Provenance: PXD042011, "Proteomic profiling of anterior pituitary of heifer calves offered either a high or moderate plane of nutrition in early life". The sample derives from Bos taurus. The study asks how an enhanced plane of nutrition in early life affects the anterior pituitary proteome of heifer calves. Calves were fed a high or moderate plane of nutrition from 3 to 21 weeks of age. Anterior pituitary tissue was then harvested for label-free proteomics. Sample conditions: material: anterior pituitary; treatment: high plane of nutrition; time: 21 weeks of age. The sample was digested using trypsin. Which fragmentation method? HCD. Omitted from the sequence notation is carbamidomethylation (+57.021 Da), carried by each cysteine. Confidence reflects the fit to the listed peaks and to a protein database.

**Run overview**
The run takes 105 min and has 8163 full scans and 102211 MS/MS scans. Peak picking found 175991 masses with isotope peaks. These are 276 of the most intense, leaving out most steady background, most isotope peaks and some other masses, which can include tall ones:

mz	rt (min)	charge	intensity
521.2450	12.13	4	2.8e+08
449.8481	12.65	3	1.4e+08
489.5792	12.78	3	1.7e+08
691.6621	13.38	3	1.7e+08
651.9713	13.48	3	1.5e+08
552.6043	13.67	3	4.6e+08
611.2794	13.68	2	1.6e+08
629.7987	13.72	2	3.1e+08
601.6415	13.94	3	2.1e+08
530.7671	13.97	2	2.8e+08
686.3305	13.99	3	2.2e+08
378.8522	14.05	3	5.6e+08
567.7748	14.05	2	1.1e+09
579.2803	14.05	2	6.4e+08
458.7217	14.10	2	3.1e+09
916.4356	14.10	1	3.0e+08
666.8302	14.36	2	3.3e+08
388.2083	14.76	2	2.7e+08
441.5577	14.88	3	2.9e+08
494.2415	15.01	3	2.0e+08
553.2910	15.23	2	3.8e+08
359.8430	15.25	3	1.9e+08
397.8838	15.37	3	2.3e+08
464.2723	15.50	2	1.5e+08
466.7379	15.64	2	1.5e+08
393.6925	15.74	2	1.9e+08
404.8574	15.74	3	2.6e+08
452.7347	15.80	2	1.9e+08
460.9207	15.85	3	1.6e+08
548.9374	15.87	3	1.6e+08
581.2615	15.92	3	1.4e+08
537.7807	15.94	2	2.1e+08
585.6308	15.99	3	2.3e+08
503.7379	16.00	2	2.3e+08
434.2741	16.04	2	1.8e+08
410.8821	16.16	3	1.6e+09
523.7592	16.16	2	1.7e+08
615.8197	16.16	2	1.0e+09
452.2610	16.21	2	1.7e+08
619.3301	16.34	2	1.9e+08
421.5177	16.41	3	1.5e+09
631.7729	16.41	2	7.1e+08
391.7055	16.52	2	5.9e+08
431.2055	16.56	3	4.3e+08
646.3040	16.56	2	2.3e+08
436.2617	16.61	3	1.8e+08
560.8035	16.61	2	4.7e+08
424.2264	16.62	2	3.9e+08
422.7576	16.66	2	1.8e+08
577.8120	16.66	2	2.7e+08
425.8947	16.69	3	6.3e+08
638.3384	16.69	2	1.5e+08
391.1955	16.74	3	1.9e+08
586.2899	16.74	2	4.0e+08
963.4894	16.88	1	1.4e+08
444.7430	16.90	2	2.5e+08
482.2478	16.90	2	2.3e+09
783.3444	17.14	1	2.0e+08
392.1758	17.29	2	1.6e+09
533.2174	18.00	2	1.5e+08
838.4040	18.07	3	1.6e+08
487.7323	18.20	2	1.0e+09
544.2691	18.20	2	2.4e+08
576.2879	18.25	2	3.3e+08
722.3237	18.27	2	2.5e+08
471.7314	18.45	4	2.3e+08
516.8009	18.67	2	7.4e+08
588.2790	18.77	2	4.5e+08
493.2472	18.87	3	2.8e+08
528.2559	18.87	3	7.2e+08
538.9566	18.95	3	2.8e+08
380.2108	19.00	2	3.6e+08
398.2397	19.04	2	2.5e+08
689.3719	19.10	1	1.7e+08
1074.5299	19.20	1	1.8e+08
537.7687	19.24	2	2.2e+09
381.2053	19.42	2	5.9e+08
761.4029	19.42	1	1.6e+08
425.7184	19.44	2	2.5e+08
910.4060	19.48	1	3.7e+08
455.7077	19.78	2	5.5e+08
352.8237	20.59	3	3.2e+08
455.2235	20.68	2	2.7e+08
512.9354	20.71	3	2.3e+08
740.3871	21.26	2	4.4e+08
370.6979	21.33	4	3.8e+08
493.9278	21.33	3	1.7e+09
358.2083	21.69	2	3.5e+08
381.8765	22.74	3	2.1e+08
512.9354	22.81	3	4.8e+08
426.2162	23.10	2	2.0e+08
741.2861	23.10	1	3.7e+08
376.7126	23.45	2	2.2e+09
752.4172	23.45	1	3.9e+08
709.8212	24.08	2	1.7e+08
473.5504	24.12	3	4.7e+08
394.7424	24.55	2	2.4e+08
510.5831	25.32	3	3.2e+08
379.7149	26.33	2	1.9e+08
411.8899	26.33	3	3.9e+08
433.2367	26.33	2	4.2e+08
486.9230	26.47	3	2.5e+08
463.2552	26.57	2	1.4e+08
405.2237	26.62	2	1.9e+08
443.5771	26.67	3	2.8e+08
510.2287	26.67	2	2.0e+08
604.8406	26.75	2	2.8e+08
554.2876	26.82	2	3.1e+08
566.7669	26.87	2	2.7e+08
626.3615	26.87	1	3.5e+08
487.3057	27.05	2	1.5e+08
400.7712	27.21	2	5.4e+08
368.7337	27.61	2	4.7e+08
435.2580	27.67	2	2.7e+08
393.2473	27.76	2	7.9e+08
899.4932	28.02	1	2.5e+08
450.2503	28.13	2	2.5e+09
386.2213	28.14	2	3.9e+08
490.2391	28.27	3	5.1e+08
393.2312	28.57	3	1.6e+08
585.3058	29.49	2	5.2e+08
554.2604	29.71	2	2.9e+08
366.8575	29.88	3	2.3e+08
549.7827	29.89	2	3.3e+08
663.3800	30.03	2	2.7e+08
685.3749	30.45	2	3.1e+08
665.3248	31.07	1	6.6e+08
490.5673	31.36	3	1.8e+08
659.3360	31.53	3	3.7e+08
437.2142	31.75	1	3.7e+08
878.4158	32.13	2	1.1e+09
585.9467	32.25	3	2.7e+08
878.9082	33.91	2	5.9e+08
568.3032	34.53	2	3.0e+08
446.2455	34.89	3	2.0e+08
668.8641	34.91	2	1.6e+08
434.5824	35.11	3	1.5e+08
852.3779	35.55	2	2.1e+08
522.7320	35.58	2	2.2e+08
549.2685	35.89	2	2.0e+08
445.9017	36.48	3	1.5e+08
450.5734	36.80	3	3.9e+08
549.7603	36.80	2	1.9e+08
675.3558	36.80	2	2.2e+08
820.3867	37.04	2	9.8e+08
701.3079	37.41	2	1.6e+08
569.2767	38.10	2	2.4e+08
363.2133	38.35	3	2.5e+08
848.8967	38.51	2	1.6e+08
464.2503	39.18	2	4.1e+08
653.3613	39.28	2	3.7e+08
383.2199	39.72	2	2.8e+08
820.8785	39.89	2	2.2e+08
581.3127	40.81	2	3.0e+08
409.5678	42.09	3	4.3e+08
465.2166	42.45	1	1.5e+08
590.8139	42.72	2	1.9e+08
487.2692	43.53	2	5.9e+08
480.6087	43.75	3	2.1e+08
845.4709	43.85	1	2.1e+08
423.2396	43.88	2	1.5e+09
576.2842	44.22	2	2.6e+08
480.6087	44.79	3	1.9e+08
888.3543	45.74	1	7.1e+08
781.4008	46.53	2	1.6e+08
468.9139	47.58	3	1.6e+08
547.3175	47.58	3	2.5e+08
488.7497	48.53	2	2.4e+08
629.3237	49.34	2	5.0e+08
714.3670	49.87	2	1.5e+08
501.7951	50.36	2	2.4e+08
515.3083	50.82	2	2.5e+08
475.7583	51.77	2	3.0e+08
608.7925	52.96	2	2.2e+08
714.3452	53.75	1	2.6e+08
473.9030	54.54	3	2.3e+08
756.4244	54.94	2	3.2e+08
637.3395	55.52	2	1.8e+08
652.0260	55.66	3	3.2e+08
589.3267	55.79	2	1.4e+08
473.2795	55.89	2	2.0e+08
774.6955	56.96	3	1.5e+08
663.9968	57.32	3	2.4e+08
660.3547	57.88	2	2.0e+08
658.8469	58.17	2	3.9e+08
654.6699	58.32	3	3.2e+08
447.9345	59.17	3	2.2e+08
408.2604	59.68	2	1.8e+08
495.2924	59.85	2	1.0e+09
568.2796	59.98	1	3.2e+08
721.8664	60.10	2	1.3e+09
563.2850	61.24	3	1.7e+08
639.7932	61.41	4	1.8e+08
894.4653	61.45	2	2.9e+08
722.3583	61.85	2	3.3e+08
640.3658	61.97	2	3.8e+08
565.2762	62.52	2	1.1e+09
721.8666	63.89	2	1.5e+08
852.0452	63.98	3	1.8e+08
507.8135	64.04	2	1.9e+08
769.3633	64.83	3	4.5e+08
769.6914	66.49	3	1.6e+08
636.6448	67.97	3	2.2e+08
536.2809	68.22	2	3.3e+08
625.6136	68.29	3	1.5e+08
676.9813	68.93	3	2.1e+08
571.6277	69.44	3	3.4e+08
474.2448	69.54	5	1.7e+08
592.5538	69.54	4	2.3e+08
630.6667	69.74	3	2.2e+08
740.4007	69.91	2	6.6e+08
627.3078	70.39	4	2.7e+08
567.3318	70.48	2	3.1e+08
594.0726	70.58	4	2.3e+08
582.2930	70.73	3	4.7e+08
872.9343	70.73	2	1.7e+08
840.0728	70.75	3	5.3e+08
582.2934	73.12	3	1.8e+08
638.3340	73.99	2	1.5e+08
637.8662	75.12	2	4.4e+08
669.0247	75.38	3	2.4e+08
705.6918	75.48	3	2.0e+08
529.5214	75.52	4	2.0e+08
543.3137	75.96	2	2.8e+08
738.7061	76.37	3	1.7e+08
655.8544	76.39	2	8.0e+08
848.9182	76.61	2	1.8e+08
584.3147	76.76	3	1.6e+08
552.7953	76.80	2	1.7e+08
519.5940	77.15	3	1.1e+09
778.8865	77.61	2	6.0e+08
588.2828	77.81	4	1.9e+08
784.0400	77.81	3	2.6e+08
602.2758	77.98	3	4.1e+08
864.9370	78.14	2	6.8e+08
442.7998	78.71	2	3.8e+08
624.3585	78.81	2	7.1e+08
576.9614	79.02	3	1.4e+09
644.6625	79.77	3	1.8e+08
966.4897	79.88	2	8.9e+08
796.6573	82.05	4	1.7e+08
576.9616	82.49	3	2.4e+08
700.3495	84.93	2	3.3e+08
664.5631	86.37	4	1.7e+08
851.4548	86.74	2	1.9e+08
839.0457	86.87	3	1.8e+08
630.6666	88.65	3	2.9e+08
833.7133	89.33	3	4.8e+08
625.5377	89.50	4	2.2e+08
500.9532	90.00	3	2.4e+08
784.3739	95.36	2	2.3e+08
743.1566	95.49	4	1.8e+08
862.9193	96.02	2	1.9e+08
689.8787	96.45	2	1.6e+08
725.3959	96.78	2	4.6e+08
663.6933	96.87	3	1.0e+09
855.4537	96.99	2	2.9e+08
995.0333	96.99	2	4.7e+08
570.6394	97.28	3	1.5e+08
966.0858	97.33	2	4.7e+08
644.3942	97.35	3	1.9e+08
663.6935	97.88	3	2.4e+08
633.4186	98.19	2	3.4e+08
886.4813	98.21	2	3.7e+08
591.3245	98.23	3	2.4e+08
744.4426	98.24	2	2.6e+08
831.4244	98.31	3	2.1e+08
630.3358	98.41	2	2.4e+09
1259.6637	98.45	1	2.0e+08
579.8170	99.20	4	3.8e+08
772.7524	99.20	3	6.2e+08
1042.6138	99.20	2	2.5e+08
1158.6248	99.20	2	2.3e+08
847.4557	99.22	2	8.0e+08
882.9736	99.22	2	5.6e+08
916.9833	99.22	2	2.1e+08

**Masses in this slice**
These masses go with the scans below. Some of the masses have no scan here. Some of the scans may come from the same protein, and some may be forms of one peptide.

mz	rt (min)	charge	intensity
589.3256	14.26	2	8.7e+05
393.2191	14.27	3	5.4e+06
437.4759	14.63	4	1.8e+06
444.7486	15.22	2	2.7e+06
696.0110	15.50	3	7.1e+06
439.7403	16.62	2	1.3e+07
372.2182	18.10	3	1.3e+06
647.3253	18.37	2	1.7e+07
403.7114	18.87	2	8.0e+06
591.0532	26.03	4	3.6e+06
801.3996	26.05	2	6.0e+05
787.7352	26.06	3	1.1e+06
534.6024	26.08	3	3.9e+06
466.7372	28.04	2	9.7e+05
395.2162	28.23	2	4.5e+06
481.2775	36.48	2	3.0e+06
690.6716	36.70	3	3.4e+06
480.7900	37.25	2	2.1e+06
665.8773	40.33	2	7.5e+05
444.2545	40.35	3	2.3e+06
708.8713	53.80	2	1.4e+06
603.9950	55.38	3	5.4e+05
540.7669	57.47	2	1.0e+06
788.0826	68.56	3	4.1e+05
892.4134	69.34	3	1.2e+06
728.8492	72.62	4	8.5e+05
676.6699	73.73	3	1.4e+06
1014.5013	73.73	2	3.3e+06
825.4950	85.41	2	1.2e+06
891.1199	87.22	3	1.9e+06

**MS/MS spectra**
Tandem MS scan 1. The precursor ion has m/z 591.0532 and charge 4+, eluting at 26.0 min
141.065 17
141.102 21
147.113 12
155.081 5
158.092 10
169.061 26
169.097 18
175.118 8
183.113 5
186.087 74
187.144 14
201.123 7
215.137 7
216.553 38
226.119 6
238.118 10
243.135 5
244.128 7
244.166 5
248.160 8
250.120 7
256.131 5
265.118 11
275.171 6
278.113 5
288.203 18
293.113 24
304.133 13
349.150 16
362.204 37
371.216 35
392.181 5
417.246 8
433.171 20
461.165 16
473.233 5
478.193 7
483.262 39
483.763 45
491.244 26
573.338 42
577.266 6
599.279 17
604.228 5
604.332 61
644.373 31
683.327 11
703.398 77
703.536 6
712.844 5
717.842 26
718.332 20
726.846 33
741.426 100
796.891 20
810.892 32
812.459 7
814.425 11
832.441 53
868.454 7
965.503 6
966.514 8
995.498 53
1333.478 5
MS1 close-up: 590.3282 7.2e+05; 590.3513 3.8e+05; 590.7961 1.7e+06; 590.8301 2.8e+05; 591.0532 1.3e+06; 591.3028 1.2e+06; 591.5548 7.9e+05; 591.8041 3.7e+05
Proposed sequence: GQGREESREPAPASPAPAGVEIR - very strong
Source protein: DPYSL3 protein (DPYSL3, A7MBI5)
Peak labels: y1+ (175.118); y2+ (288.203); y3+ (417.246); y5+ (573.338); y6+ (644.373); y7+ (741.426); y7++ (371.216); y8+ (812.459); b2+ (186.087); b11++ (599.279); b13++ (683.327); b14++ (726.846); b16++ (810.892); b2-NH3+ (169.061); b14-H2O++ (717.842); b14-NH3++ (718.332); a2+ (158.092); internal PA-CO (141.102); internal PA (169.097); internal EI-CO (215.137); internal PAG (226.119); internal PAS-H2O (238.118); internal EI (243.135); internal PAS (256.131)
Likely interfering peptide: ANYEVLESQK/2 at m/z 590.80, with y1+ (147.113); y2+ (275.171); b3+ (349.150); y3+ (362.204); b4+ (478.193); y4+ (491.244); b5+ (577.266); y5+ (604.332); y6+ (703.398); y7+ (832.441); y8+ (995.498)

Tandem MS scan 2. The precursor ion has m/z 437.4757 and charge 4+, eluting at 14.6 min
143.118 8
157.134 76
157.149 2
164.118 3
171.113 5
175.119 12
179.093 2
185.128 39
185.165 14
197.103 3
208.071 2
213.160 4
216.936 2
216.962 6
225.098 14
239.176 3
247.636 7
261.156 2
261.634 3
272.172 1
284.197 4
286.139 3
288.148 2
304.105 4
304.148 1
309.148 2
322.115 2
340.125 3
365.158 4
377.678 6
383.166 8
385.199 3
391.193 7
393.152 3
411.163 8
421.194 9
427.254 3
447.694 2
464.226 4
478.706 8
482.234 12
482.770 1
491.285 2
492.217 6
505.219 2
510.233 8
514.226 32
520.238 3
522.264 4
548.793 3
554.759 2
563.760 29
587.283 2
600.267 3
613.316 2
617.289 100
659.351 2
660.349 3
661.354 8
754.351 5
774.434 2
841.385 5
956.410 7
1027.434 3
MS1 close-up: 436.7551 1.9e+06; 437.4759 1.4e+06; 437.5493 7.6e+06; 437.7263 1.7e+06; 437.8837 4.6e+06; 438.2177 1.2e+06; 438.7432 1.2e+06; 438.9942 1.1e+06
Proposed sequence: ALDPAFRIEDPYSPR - strong
Source protein: Laminin subunit beta-1 (LAMB1, F1MNT4)
Peak labels: y1+ (175.119); y2+ (272.172); y4+ (522.264); y4++ (261.634); b2+ (185.128); b11++ (613.316); a2+ (157.134)

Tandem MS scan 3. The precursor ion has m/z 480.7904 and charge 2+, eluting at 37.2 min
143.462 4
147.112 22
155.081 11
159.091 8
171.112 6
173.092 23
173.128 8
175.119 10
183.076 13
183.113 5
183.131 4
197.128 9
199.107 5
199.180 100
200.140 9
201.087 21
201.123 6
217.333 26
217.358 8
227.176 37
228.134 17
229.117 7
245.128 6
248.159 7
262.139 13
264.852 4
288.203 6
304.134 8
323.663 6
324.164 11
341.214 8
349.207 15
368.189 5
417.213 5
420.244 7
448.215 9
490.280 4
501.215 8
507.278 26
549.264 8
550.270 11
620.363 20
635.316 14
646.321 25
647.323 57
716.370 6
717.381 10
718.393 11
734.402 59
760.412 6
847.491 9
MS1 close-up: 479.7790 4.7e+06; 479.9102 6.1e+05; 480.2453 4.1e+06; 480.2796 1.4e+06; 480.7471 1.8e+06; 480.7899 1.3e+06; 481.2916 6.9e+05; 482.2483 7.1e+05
Proposed sequence: LLNLSATTK - very strong
Source protein: Neural cell adhesion molecule L1-like protein (CHL1, A0A3Q1NDP4)
Peak labels: y1+ (147.112); y2+ (248.159); y3+ (349.207); y4+ (420.244); y5+ (507.278); y6+ (620.363); y7+ (734.402); y8+ (847.491); b2+ (227.176); b3+ (341.214); y7-NH3+ (717.381); a2+ (199.180); internal AT-H2O (155.081); internal AT (173.092); internal LS-CO (173.128); internal LS-H2O (183.113); internal LN-CO (200.140); internal LS (201.123); internal LN (228.134)

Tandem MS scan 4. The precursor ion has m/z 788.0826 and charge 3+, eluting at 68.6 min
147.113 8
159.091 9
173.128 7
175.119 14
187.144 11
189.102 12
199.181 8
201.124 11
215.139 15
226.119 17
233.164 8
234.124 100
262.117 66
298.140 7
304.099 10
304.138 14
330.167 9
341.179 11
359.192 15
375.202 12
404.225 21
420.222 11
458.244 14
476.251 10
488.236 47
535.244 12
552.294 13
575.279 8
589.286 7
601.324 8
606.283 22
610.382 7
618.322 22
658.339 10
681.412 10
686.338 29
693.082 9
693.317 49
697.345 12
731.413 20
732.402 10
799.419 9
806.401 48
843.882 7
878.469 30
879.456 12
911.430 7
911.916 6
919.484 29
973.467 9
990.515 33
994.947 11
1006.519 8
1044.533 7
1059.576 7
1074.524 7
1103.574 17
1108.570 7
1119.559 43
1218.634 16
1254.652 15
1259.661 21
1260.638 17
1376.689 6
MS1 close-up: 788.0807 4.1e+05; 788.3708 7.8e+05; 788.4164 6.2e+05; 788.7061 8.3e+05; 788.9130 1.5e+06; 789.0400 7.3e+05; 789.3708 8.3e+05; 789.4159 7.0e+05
Proposed sequence: WKRPTELFSNPQFIVDGATR - strong
Source protein: Calpain-1 catalytic subunit (CAPN1, Q27970)
Peak labels: y1+ (175.119); y4+ (404.225); y6+ (618.322); y7+ (731.413); y8+ (878.469); y9+ (1006.519); y10+ (1103.574); y10++ (552.294); b10+ (1259.661); imm W (159.091)

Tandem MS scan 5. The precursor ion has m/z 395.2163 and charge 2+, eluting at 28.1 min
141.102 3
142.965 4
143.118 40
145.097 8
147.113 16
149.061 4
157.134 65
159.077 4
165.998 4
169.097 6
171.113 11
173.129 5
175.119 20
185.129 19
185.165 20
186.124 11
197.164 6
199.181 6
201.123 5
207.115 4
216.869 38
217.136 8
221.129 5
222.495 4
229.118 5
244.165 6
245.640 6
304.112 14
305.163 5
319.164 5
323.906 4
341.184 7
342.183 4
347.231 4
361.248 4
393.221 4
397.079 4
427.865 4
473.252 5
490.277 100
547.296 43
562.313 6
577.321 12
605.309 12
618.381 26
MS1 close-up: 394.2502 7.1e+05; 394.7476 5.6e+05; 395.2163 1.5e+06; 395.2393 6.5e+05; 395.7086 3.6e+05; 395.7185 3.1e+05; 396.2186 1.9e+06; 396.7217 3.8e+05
Proposed sequence: ALDPAFR - moderate
Source protein: Laminin subunit beta-1 (LAMB1, F1MNT4), if the peptide is right
Peak labels: y1+ (175.119); y3+ (393.221); y4+ (490.277); y4++ (245.640); y5+ (605.309); b2+ (185.129); y2-NH3+ (305.163); y4-NH3+ (473.252); a2+ (157.134)

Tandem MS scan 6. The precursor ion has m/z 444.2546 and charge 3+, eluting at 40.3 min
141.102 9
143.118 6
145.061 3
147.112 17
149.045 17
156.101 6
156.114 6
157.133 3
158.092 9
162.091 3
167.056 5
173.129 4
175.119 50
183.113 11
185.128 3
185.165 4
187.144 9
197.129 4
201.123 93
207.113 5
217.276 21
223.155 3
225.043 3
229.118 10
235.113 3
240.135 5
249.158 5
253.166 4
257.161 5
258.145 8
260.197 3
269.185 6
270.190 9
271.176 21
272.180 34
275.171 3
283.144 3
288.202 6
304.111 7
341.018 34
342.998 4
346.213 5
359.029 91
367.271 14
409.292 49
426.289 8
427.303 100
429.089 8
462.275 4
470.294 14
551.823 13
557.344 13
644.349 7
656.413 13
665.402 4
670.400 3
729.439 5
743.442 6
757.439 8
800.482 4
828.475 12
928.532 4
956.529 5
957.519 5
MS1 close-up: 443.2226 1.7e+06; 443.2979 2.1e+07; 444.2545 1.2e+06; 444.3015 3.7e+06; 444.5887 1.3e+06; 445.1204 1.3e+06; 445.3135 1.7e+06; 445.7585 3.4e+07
Proposed sequence: DLYIRPNIAQK - strong
Source protein: FACT complex subunit (SUPT16H, E1BNP8)
Peak labels: y1+ (147.112); y2+ (275.171); y3+ (346.213); y6+ (670.400); y8++ (470.294); y9++ (551.823); b2+ (229.118); y2-H2O+ (257.161); y2-NH3+ (258.145); b5-NH3+ (644.349); a2+ (201.123)

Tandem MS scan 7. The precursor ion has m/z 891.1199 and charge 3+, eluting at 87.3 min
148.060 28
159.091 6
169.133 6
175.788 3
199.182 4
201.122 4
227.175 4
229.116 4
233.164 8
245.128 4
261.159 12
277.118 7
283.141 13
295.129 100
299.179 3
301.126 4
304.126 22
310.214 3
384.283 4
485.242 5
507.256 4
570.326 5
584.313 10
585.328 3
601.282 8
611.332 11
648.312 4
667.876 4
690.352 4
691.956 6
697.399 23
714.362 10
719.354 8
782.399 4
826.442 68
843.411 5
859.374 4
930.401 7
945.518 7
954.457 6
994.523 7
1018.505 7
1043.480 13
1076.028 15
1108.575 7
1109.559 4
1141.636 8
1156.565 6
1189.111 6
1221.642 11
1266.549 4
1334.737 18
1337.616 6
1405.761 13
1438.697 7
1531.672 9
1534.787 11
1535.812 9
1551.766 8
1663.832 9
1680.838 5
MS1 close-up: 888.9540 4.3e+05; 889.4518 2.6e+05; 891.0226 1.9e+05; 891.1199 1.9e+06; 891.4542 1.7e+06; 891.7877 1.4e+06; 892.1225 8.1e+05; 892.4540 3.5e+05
Proposed sequence: RAAGEVIEPANLLAEEKDEDLLFE - very strong
Source protein: V-type proton ATPase subunit D (ATP6V1D, P39942)
Peak labels: y1+ (148.060); y2+ (295.129); y10+ (1266.549); y11+ (1337.616); y13++ (782.399); b3+ (299.179); b5+ (485.242); b6+ (584.313); b7+ (697.399); b8+ (826.442); b10+ (994.523); b11+ (1108.575); b12+ (1221.642); b12++ (611.332); b13+ (1334.737); b13++ (667.876); b14+ (1405.761); b16+ (1663.832); b19++ (1018.505); b20++ (1076.028); b22++ (1189.111); y2-H2O+ (277.118); internal LL-CO (199.182); internal EV-CO (201.122); internal LL (227.175); internal EV (229.116); internal LF-CO (233.164); internal LF (261.159); internal PAN (283.141)

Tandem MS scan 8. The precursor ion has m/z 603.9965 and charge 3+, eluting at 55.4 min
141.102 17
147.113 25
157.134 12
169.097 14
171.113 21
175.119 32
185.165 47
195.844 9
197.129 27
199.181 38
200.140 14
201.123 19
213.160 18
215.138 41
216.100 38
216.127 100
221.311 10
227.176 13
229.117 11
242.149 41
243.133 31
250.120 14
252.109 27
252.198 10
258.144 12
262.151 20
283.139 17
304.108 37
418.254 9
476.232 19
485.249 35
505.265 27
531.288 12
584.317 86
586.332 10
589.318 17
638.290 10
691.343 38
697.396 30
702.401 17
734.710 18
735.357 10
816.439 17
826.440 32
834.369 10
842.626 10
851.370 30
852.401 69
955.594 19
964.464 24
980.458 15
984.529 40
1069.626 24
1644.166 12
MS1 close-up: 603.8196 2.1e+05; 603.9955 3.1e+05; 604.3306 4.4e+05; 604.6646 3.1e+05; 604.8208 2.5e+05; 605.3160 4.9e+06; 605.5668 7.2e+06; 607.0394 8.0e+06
Against scan 7, this peptide measures about 861.37 Da lighter. Shared peaks include that scan's b5+, b6+, b7+ and b8+.
Proposed sequence: RAAGEVIEPANLLAEEK - very strong
Source protein: V-type proton ATPase subunit D (ATP6V1D, P39942)
Peak labels: y1+ (147.113); y4+ (476.232); y5+ (589.318); y6+ (702.401); y7+ (816.439); y9+ (984.529); b5+ (485.249); b6+ (584.317); b7+ (697.396); b8+ (826.440); y2-H2O+ (258.144); internal PAN (283.139)

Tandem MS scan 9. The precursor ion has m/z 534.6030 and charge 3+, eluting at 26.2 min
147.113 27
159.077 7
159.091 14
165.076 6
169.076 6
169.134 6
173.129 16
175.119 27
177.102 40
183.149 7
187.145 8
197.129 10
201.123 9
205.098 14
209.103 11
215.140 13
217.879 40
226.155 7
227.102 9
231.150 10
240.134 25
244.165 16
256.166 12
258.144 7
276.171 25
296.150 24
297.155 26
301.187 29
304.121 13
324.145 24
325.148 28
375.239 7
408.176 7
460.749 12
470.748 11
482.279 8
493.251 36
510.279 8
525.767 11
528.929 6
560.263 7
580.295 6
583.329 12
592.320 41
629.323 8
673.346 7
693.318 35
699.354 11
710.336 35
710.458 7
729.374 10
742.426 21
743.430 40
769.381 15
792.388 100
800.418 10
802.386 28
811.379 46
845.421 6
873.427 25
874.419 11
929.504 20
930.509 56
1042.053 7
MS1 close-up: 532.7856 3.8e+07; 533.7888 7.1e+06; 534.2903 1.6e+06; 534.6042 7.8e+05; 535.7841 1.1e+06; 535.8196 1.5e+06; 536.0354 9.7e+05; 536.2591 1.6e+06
Proposed sequence: RMQGSLEAHVNGFR - very strong
Source protein: FACT complex subunit (SUPT16H, E1BNP8)
Peak labels: y1+ (175.119); y4+ (493.251); y5+ (592.320); y6+ (729.374); y7+ (800.418); b5+ (560.263); b6+ (673.346); b7+ (802.386); b8+ (873.427); prec-NH3+++ (528.929)

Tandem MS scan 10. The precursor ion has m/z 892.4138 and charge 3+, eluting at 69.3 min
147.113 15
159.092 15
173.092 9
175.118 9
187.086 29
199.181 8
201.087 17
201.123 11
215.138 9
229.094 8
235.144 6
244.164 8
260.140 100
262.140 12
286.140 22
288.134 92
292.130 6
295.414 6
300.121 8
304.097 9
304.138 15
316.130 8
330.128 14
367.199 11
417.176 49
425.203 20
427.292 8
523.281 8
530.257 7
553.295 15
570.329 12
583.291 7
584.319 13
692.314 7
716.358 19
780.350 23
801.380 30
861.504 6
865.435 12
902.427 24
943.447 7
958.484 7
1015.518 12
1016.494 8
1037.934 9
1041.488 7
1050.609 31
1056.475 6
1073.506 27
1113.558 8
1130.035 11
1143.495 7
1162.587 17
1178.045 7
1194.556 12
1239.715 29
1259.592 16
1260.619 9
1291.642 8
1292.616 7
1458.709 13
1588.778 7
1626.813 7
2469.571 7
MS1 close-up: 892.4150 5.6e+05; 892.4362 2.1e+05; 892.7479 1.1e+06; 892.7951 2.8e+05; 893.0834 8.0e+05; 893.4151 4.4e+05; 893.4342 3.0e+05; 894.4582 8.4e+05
Proposed sequence: TWELANNMQEAQSVDEIYKYDK - very strong
Source protein: COP9 signalosome complex subunit 5 (COPS5, F1MBP8)
Peak labels: y1+ (147.113); y2+ (262.140); y3+ (425.203); y4+ (553.295); y5+ (716.358); y7+ (958.484); y8+ (1073.506); y12+ (1458.709); y19++ (1130.035); y20++ (1194.556); b2+ (288.134); b3+ (417.176); b4+ (530.257); y8-NH3+ (1056.475); b5-H2O+ (583.291); a2+ (260.140); internal NN (229.094); internal WE (316.130); imm W (159.092)
Likely interfering peptide: AEEYEFLTPMEEAPK/2 at m/z 892.41, with b2+ (201.087); y2+ (244.164); b3+ (330.128); y7+ (801.380); y8+ (902.427); y9+ (1015.518); y10+ (1162.587)

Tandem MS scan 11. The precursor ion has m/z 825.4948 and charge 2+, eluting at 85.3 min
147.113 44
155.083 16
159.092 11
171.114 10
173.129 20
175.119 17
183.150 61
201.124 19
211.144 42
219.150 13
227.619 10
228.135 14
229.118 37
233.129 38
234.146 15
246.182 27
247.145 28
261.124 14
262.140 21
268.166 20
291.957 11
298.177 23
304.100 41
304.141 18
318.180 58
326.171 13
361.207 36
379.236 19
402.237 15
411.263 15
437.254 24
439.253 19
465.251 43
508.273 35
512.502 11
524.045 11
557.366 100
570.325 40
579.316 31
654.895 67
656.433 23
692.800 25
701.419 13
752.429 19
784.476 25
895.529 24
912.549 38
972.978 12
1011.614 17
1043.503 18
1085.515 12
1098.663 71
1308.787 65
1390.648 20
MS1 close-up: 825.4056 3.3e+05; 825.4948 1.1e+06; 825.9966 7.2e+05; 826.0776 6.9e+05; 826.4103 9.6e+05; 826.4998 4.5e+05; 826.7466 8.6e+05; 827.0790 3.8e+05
Proposed sequence: IDIPLSVQQVPTIVK - very strong
Source protein: Neural cell adhesion molecule L1-like protein (CHL1, A0A3Q1NDP4)
Peak labels: y1+ (147.113); y2+ (246.182); y5+ (557.366); y6+ (656.433); y8+ (912.549); y9+ (1011.614); y10+ (1098.663); y12+ (1308.787); y12++ (654.895); b2+ (229.118); b4+ (439.253); y8-NH3+ (895.529); a2+ (201.124); internal PLS (298.177); internal DIP (326.171)

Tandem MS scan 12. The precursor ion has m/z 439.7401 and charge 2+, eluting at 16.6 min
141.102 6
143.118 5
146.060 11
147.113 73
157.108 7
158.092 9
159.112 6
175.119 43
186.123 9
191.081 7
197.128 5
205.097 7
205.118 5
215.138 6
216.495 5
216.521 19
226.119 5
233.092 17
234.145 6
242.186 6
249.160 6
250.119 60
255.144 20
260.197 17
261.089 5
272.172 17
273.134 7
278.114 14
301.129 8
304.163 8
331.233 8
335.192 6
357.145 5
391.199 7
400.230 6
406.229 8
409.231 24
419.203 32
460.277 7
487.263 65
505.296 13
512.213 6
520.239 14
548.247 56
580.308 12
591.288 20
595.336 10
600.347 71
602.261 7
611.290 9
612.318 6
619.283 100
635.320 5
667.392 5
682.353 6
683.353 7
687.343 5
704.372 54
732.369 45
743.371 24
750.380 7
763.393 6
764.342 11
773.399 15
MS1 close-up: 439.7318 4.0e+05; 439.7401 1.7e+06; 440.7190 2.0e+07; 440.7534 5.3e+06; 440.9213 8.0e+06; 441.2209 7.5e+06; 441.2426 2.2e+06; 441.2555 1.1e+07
Proposed sequence: RFDEALK - very strong
Source protein: ATP-dependent 6-phosphofructokinase, muscle type (PFKM, Q0IIG5)
Peak labels: y1+ (147.113); y2+ (260.197); y3+ (331.233); y4+ (460.277); b3+ (419.203); b4+ (548.247); b5+ (619.283); b6+ (732.369); y2-H2O+ (242.186); b5-NH3+ (602.261); a5+ (591.288); a6+ (704.372)

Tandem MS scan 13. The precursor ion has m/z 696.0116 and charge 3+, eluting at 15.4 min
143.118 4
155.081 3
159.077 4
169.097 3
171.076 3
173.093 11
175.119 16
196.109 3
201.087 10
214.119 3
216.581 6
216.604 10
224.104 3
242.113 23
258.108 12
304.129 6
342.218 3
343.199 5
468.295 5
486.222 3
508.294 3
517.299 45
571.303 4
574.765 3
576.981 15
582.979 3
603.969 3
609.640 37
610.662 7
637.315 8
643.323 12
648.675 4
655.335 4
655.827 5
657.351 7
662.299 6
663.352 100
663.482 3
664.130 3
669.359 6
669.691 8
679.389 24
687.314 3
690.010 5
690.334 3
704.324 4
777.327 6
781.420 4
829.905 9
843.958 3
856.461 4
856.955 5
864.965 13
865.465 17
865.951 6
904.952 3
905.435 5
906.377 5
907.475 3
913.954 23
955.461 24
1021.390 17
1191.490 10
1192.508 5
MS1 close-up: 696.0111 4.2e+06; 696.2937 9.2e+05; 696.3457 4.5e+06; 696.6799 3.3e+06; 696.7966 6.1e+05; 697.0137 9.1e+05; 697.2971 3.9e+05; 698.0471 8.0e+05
Proposed sequence: ASTPAGSTRGS[+79.9663]PTRPNPPVR - moderate
Source protein: DPYSL3 protein (DPYSL3, A7MBI5), if the peptide is right
Peak labels: y1+ (175.119); y4+ (468.295); y6+ (679.389); y9++ (517.299); y15++ (829.905); y17++ (913.954); y17+++ (609.640); y18+++ (643.323); b2+ (159.077); b14++ (704.324); y9-H2O++ (508.294); y17-H3PO4++ (864.965); y17-H2O++ (904.952); y17-NH3++ (905.435); b3-H2O+ (242.113); b11-H3PO4+ (955.461); b14-H3PO4++ (655.335); b19-H3PO4++ (907.475); prec-H3PO4+++ (663.352); prec-H2O+++ (690.010); prec-NH3+++ (690.334); internal PA (169.097); y17-H3PO4++ isotope (865.465)

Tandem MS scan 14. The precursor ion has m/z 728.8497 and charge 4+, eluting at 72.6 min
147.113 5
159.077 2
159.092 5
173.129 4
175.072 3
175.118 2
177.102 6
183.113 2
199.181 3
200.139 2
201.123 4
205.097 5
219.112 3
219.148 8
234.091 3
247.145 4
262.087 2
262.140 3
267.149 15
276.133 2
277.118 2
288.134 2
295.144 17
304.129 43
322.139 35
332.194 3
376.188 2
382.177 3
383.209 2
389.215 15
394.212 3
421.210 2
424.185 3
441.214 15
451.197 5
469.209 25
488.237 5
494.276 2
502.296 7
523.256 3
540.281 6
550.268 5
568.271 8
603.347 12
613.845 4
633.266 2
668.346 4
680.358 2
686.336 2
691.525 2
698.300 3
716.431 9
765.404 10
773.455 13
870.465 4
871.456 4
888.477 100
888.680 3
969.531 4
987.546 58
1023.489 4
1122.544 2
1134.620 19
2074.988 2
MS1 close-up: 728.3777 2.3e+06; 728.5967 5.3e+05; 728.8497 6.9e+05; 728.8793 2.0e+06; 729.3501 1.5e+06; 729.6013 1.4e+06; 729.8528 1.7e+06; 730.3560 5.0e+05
Proposed sequence: CTASNVLGSATHDFQVTVEEPPHWTK at M+1 - strong
Source protein: Neural cell adhesion molecule L1-like protein (CHL1, A0A3Q1NDP4)
Peak labels: y1+ (147.113); y5+ (668.346); y6+ (765.404); y6++ (383.209); y8+ (1023.489); y9+ (1122.544); b2+ (262.087); b6+ (633.266); a2+ (234.091); imm W (159.092)

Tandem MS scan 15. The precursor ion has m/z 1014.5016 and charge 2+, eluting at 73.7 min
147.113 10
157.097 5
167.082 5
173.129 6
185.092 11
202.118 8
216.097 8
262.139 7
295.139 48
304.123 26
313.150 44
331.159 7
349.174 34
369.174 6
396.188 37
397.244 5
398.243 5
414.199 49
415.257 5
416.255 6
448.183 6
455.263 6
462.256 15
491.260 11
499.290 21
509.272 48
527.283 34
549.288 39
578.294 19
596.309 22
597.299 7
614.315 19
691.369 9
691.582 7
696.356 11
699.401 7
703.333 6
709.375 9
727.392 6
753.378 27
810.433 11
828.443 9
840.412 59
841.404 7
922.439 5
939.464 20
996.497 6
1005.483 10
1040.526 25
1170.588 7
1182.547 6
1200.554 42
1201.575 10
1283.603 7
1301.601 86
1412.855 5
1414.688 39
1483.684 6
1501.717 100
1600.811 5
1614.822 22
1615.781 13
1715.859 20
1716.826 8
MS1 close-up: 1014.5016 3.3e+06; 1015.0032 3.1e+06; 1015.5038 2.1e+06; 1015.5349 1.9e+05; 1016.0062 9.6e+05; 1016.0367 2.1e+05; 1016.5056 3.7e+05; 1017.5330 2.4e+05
Proposed sequence: PSQTLSLTCTVSGFSLSDK - very strong
Source protein: Ig heavy chain variable region (A0A6B9SF17)
Peak labels: y1+ (147.113); y2+ (262.139); y3+ (349.174); y4+ (462.256); y5+ (549.288); y6+ (696.356); y7+ (753.378); y8+ (840.412); y10+ (1040.526); y11+ (1200.554); y12+ (1301.601); y13+ (1414.688); y14+ (1501.717); y15+ (1614.822); y16+ (1715.859); b2+ (185.092); b3+ (313.150); b4+ (414.199); b5+ (527.283); b6+ (614.315); b7+ (727.392); b8+ (828.443); y3-H2O+ (331.159); y11-H2O+ (1182.547); y12-H2O+ (1283.603); b2-H2O+ (167.082); b3-H2O+ (295.139); b4-H2O+ (396.188); b5-H2O+ (509.272); b6-H2O+ (596.309); b8-H2O+ (810.433); b11-H2O+ (1170.588); a2+ (157.097); a5+ (499.290); a7+ (699.401); internal SQ (216.097); internal TLSL (415.257); internal CTVS (448.183)

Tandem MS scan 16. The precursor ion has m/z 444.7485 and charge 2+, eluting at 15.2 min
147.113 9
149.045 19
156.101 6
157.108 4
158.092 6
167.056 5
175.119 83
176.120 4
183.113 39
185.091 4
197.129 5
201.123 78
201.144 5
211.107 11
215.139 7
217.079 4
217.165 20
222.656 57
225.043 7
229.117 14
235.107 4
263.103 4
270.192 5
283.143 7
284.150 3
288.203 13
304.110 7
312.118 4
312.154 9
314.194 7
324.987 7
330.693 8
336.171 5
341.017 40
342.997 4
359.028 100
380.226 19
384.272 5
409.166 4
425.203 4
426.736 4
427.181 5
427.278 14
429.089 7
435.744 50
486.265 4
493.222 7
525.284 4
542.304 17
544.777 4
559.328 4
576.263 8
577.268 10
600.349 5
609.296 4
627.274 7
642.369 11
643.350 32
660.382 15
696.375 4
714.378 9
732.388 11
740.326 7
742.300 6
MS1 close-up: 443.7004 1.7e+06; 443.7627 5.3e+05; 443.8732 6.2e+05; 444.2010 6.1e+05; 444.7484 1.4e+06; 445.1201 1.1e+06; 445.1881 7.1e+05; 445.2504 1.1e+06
Proposed sequence: LSGQLSGAR - very weak or SELDRLR - very weak
The evidence is split between these peptides.
Source protein: CUE domain-containing protein 2 (CUEDC2, Q3ZBN4), if the peptide is right
Peak labels (first sequence): y1+ (175.119); b2+ (201.123); b7+ (643.350); b8+ (714.378); y1-H2O+ (157.108); y1-NH3+ (158.092); y5-NH3+ (486.265); y7-NH3++ (336.171); b2-H2O+ (183.113); b8-H2O+ (696.375); prec-H2O++ (435.744)

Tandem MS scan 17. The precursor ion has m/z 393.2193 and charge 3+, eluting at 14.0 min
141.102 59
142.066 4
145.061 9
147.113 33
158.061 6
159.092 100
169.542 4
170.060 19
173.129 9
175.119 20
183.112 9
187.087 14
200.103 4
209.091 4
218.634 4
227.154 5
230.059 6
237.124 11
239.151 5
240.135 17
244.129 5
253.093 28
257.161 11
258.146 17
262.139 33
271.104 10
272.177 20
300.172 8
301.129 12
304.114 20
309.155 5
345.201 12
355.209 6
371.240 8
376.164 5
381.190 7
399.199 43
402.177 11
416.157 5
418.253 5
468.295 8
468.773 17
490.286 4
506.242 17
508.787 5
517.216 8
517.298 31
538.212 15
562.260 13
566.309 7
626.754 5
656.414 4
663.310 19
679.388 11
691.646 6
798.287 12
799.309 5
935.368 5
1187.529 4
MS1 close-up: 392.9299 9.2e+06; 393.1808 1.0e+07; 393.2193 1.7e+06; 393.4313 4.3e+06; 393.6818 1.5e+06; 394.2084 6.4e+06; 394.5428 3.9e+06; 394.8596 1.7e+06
Proposed sequence: GSPTRPNPPVR - very strong
Source protein: DPYSL3 protein (DPYSL3, A7MBI5)
Peak labels: y1+ (175.119); y3+ (371.240); y4+ (468.295); y6+ (679.388); y7++ (418.253); y8++ (468.773); y9++ (517.298); y9+++ (345.201); b2+ (145.061); y2-NH3+ (257.161); y9-NH3++ (508.787)

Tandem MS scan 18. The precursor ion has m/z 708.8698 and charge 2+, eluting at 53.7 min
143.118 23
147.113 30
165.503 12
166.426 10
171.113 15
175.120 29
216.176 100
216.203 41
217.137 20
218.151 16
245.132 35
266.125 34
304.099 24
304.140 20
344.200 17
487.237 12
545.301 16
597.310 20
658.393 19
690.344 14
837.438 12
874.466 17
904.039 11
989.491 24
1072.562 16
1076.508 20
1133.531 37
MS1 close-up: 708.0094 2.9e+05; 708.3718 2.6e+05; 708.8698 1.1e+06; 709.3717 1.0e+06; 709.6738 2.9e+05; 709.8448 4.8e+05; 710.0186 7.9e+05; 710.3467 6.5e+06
Proposed sequence: LGLGSDSELQIER - very strong
Source protein: Peptidyl-prolyl cis-trans isomerase FKBP9 (FKBP9, Q2KJC8)
Peak labels: y1+ (175.120); y4+ (545.301); y5+ (658.393); y7+ (874.466); y8+ (989.491); y9+ (1076.508); y10+ (1133.531); b2+ (171.113); a2+ (143.118)

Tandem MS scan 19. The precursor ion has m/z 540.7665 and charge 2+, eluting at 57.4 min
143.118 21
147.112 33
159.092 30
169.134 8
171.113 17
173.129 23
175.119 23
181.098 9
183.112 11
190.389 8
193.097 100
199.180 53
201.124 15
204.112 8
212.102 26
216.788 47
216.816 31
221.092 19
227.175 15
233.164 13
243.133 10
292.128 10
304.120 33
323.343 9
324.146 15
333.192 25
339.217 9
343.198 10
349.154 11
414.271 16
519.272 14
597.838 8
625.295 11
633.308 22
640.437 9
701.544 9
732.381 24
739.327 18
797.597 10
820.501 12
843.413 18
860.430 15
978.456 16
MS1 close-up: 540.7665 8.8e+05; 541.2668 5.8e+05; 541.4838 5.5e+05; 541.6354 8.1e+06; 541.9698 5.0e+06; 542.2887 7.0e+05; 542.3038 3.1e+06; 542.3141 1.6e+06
Proposed sequence: GYQVNWWK - very strong
Source protein: Neural cell adhesion molecule L1-like protein (CHL1, A0A3Q1NDP4)
Peak labels: y1+ (147.112); y2+ (333.192); y3+ (519.272); y4+ (633.308); y5+ (732.381); y6+ (860.430); b2+ (221.092); b3+ (349.154); y6-NH3+ (843.413); a2+ (193.097); imm W (159.092)

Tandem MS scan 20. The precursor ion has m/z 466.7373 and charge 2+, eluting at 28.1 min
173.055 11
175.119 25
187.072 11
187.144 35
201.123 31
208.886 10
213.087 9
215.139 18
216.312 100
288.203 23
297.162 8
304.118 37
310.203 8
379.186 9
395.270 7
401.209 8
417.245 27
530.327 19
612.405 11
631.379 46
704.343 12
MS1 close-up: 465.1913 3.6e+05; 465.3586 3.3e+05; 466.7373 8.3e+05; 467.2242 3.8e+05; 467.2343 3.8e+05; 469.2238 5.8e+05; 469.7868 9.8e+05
Proposed sequence: DGETIELR - very strong
Source protein: Transcobalamin-2 (TCN2, Q9XSC9)
Peak labels: y1+ (175.119); y2+ (288.203); y3+ (417.245); y4+ (530.327); y5+ (631.379); b2+ (173.055)

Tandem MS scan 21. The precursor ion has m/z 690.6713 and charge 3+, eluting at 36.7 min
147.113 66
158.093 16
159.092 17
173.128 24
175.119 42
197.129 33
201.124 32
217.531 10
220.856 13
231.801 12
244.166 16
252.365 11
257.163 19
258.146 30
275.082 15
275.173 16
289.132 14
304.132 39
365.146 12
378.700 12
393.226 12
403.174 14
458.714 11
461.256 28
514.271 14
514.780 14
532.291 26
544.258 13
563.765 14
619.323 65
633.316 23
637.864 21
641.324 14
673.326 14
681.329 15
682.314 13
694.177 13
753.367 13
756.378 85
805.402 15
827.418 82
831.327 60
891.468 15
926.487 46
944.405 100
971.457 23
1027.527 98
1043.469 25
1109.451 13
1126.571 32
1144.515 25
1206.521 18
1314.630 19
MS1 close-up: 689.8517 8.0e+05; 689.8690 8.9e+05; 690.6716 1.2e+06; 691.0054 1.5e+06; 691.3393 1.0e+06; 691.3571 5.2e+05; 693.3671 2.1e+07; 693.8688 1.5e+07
Proposed sequence: KCGGPGCGGLVTVAHSAWQK - very strong
Source protein: Laminin subunit beta-1 (LAMB1, F1MNT4)
Peak labels: y1+ (147.113); y2+ (275.173); y3+ (461.256); y4+ (532.291); y5+ (619.323); y6+ (756.378); y6++ (378.700); y7+ (827.418); y8+ (926.487); y9+ (1027.527); y9++ (514.271); y19++ (971.457); b2+ (289.132); b4+ (403.174); b9+ (831.327); b10+ (944.405); b11+ (1043.469); b12+ (1144.515); b14+ (1314.630); y2-H2O+ (257.163); y2-NH3+ (258.146); b12-H2O++ (563.765); internal VT-CO (173.128); internal VT (201.124); internal CGG (275.082); imm W (159.092)

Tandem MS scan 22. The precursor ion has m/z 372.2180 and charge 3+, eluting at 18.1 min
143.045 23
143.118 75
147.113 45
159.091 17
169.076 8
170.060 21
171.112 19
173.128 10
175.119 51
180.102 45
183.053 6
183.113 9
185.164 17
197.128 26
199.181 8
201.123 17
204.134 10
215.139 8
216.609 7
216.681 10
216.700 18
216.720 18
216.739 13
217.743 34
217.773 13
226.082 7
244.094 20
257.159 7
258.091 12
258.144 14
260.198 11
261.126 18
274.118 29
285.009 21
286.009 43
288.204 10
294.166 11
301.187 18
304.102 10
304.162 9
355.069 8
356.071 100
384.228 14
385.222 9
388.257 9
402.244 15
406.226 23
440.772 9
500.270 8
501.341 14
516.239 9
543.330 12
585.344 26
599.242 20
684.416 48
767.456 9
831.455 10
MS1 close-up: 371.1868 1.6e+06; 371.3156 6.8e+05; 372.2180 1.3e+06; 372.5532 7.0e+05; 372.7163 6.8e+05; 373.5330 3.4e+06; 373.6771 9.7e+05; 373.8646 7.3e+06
Proposed sequence: AVIM[+15.9949]VQRPGK - very strong
Source protein: Laminin subunit beta-1 (LAMB1, F1MNT4)
Peak labels: y1+ (147.113); y2+ (204.134); y3+ (301.187); y5+ (585.344); y6+ (684.416); y7+ (831.455); b2+ (171.112); y7-CH4SO+ (767.456); a2+ (143.118)

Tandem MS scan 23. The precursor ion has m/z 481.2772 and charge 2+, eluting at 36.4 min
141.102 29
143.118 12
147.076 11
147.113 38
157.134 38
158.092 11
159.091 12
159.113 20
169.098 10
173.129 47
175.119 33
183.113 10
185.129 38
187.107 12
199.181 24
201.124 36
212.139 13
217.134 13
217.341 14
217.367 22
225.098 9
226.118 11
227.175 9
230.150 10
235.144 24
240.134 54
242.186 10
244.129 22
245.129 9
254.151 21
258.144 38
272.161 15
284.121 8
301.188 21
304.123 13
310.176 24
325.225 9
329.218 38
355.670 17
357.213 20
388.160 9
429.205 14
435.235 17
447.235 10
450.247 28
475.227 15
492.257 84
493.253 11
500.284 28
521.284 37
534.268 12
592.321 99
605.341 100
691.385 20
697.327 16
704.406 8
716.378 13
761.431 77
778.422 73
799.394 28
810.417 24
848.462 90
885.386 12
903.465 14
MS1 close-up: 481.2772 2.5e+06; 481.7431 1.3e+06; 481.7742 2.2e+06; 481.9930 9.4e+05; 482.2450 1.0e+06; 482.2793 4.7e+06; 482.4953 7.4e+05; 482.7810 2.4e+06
Proposed sequence: ISGVIGPYR - very strong
Source protein: Laminin subunit beta-1 (LAMB1, F1MNT4)
Peak labels: y1+ (175.119); y3+ (435.235); y4+ (492.257); y5+ (605.341); y6+ (704.406); y7+ (761.431); y8+ (848.462); b2+ (201.124); b3+ (258.144); b4+ (357.213); y1-NH3+ (158.092); y4-NH3+ (475.227); b2-H2O+ (183.113); b3-H2O+ (240.134); a2+ (173.129); a3+ (230.150); a4+ (329.218); internal SGV-H2O (226.118); internal SGV (244.129)

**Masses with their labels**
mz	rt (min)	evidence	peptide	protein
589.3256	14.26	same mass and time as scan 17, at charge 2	GSPTRPNPPVR	DPYSL3
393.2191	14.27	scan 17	GSPTRPNPPVR	DPYSL3
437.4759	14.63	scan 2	ALDPAFRIEDPYSPR	LAMB1
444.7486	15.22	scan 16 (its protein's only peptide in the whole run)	LSGQLSGAR (only a guess)	CUEDC2, if the peptide is right (rests on one peptide)
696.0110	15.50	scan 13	ASTPAGSTRGS[+79.9663]PTRPNPPVR (uncertain)	DPYSL3, if the peptide is right
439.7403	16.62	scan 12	RFDEALK	PFKM
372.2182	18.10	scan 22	AVIM[+15.9949]VQRPGK	LAMB1
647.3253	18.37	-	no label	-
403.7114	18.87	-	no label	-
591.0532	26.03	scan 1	GQGREESREPAPASPAPAGVEIR	DPYSL3
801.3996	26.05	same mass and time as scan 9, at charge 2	RMQGSLEAHVNGFR	SUPT16H
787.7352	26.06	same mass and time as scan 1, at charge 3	GQGREESREPAPASPAPAGVEIR	DPYSL3
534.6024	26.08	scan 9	RMQGSLEAHVNGFR	SUPT16H
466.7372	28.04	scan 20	DGETIELR	TCN2
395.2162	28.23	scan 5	ALDPAFR (uncertain)	LAMB1, if the peptide is right
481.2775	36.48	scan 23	ISGVIGPYR	LAMB1
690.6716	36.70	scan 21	KCGGPGCGGLVTVAHSAWQK	LAMB1
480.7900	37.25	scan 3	LLNLSATTK	CHL1
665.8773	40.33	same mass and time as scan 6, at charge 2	DLYIRPNIAQK	SUPT16H
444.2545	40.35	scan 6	DLYIRPNIAQK	SUPT16H
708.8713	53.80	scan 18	LGLGSDSELQIER	FKBP9
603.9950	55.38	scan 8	RAAGEVIEPANLLAEEK	ATP6V1D
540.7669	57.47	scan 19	GYQVNWWK	CHL1
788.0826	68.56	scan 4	WKRPTELFSNPQFIVDGATR	CAPN1
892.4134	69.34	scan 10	TWELANNMQEAQSVDEIYKYDK	COPS5
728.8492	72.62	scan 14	CTASNVLGSATHDFQVTVEEPPHWTK at M+1	CHL1
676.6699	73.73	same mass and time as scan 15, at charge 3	PSQTLSLTCTVSGFSLSDK	Ig heavy chain variable region (A0A6B9SF17)
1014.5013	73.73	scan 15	PSQTLSLTCTVSGFSLSDK	Ig heavy chain variable region (A0A6B9SF17)
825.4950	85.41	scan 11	IDIPLSVQQVPTIVK	CHL1
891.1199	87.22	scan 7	RAAGEVIEPANLLAEEKDEDLLFE	ATP6V1D

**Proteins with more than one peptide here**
- Scans 1 and 17: 2 peptides of DPYSL3 protein (DPYSL3, A7MBI5). These scans cover residues 89-111 and 635-645 of its 684 residues. Scan 13 may belong here too.
- Scans 2, 21, 22 and 23: 4 peptides of Laminin subunit beta-1 (LAMB1, F1MNT4). These scans cover residues 209-223, 627-636, 1209-1217 and 1424-1443 of its 1786 residues. Scan 5 may belong here too.
- Scans 3, 11, 14 and 19: 4 peptides of Neural cell adhesion molecule L1-like protein (CHL1, A0A3Q1NDP4). These scans cover residues 25-39, 326-351, 860-867 and 996-1004 of its 1225 residues.
- Scans 6 and 9: 2 peptides of FACT complex subunit (SUPT16H, E1BNP8). These scans cover residues 664-688 of its 1047 residues.
- Scans 7 and 8: 2 peptides of V-type proton ATPase subunit D (ATP6V1D, P39942). These scans cover residues 224-247 of its 247 residues.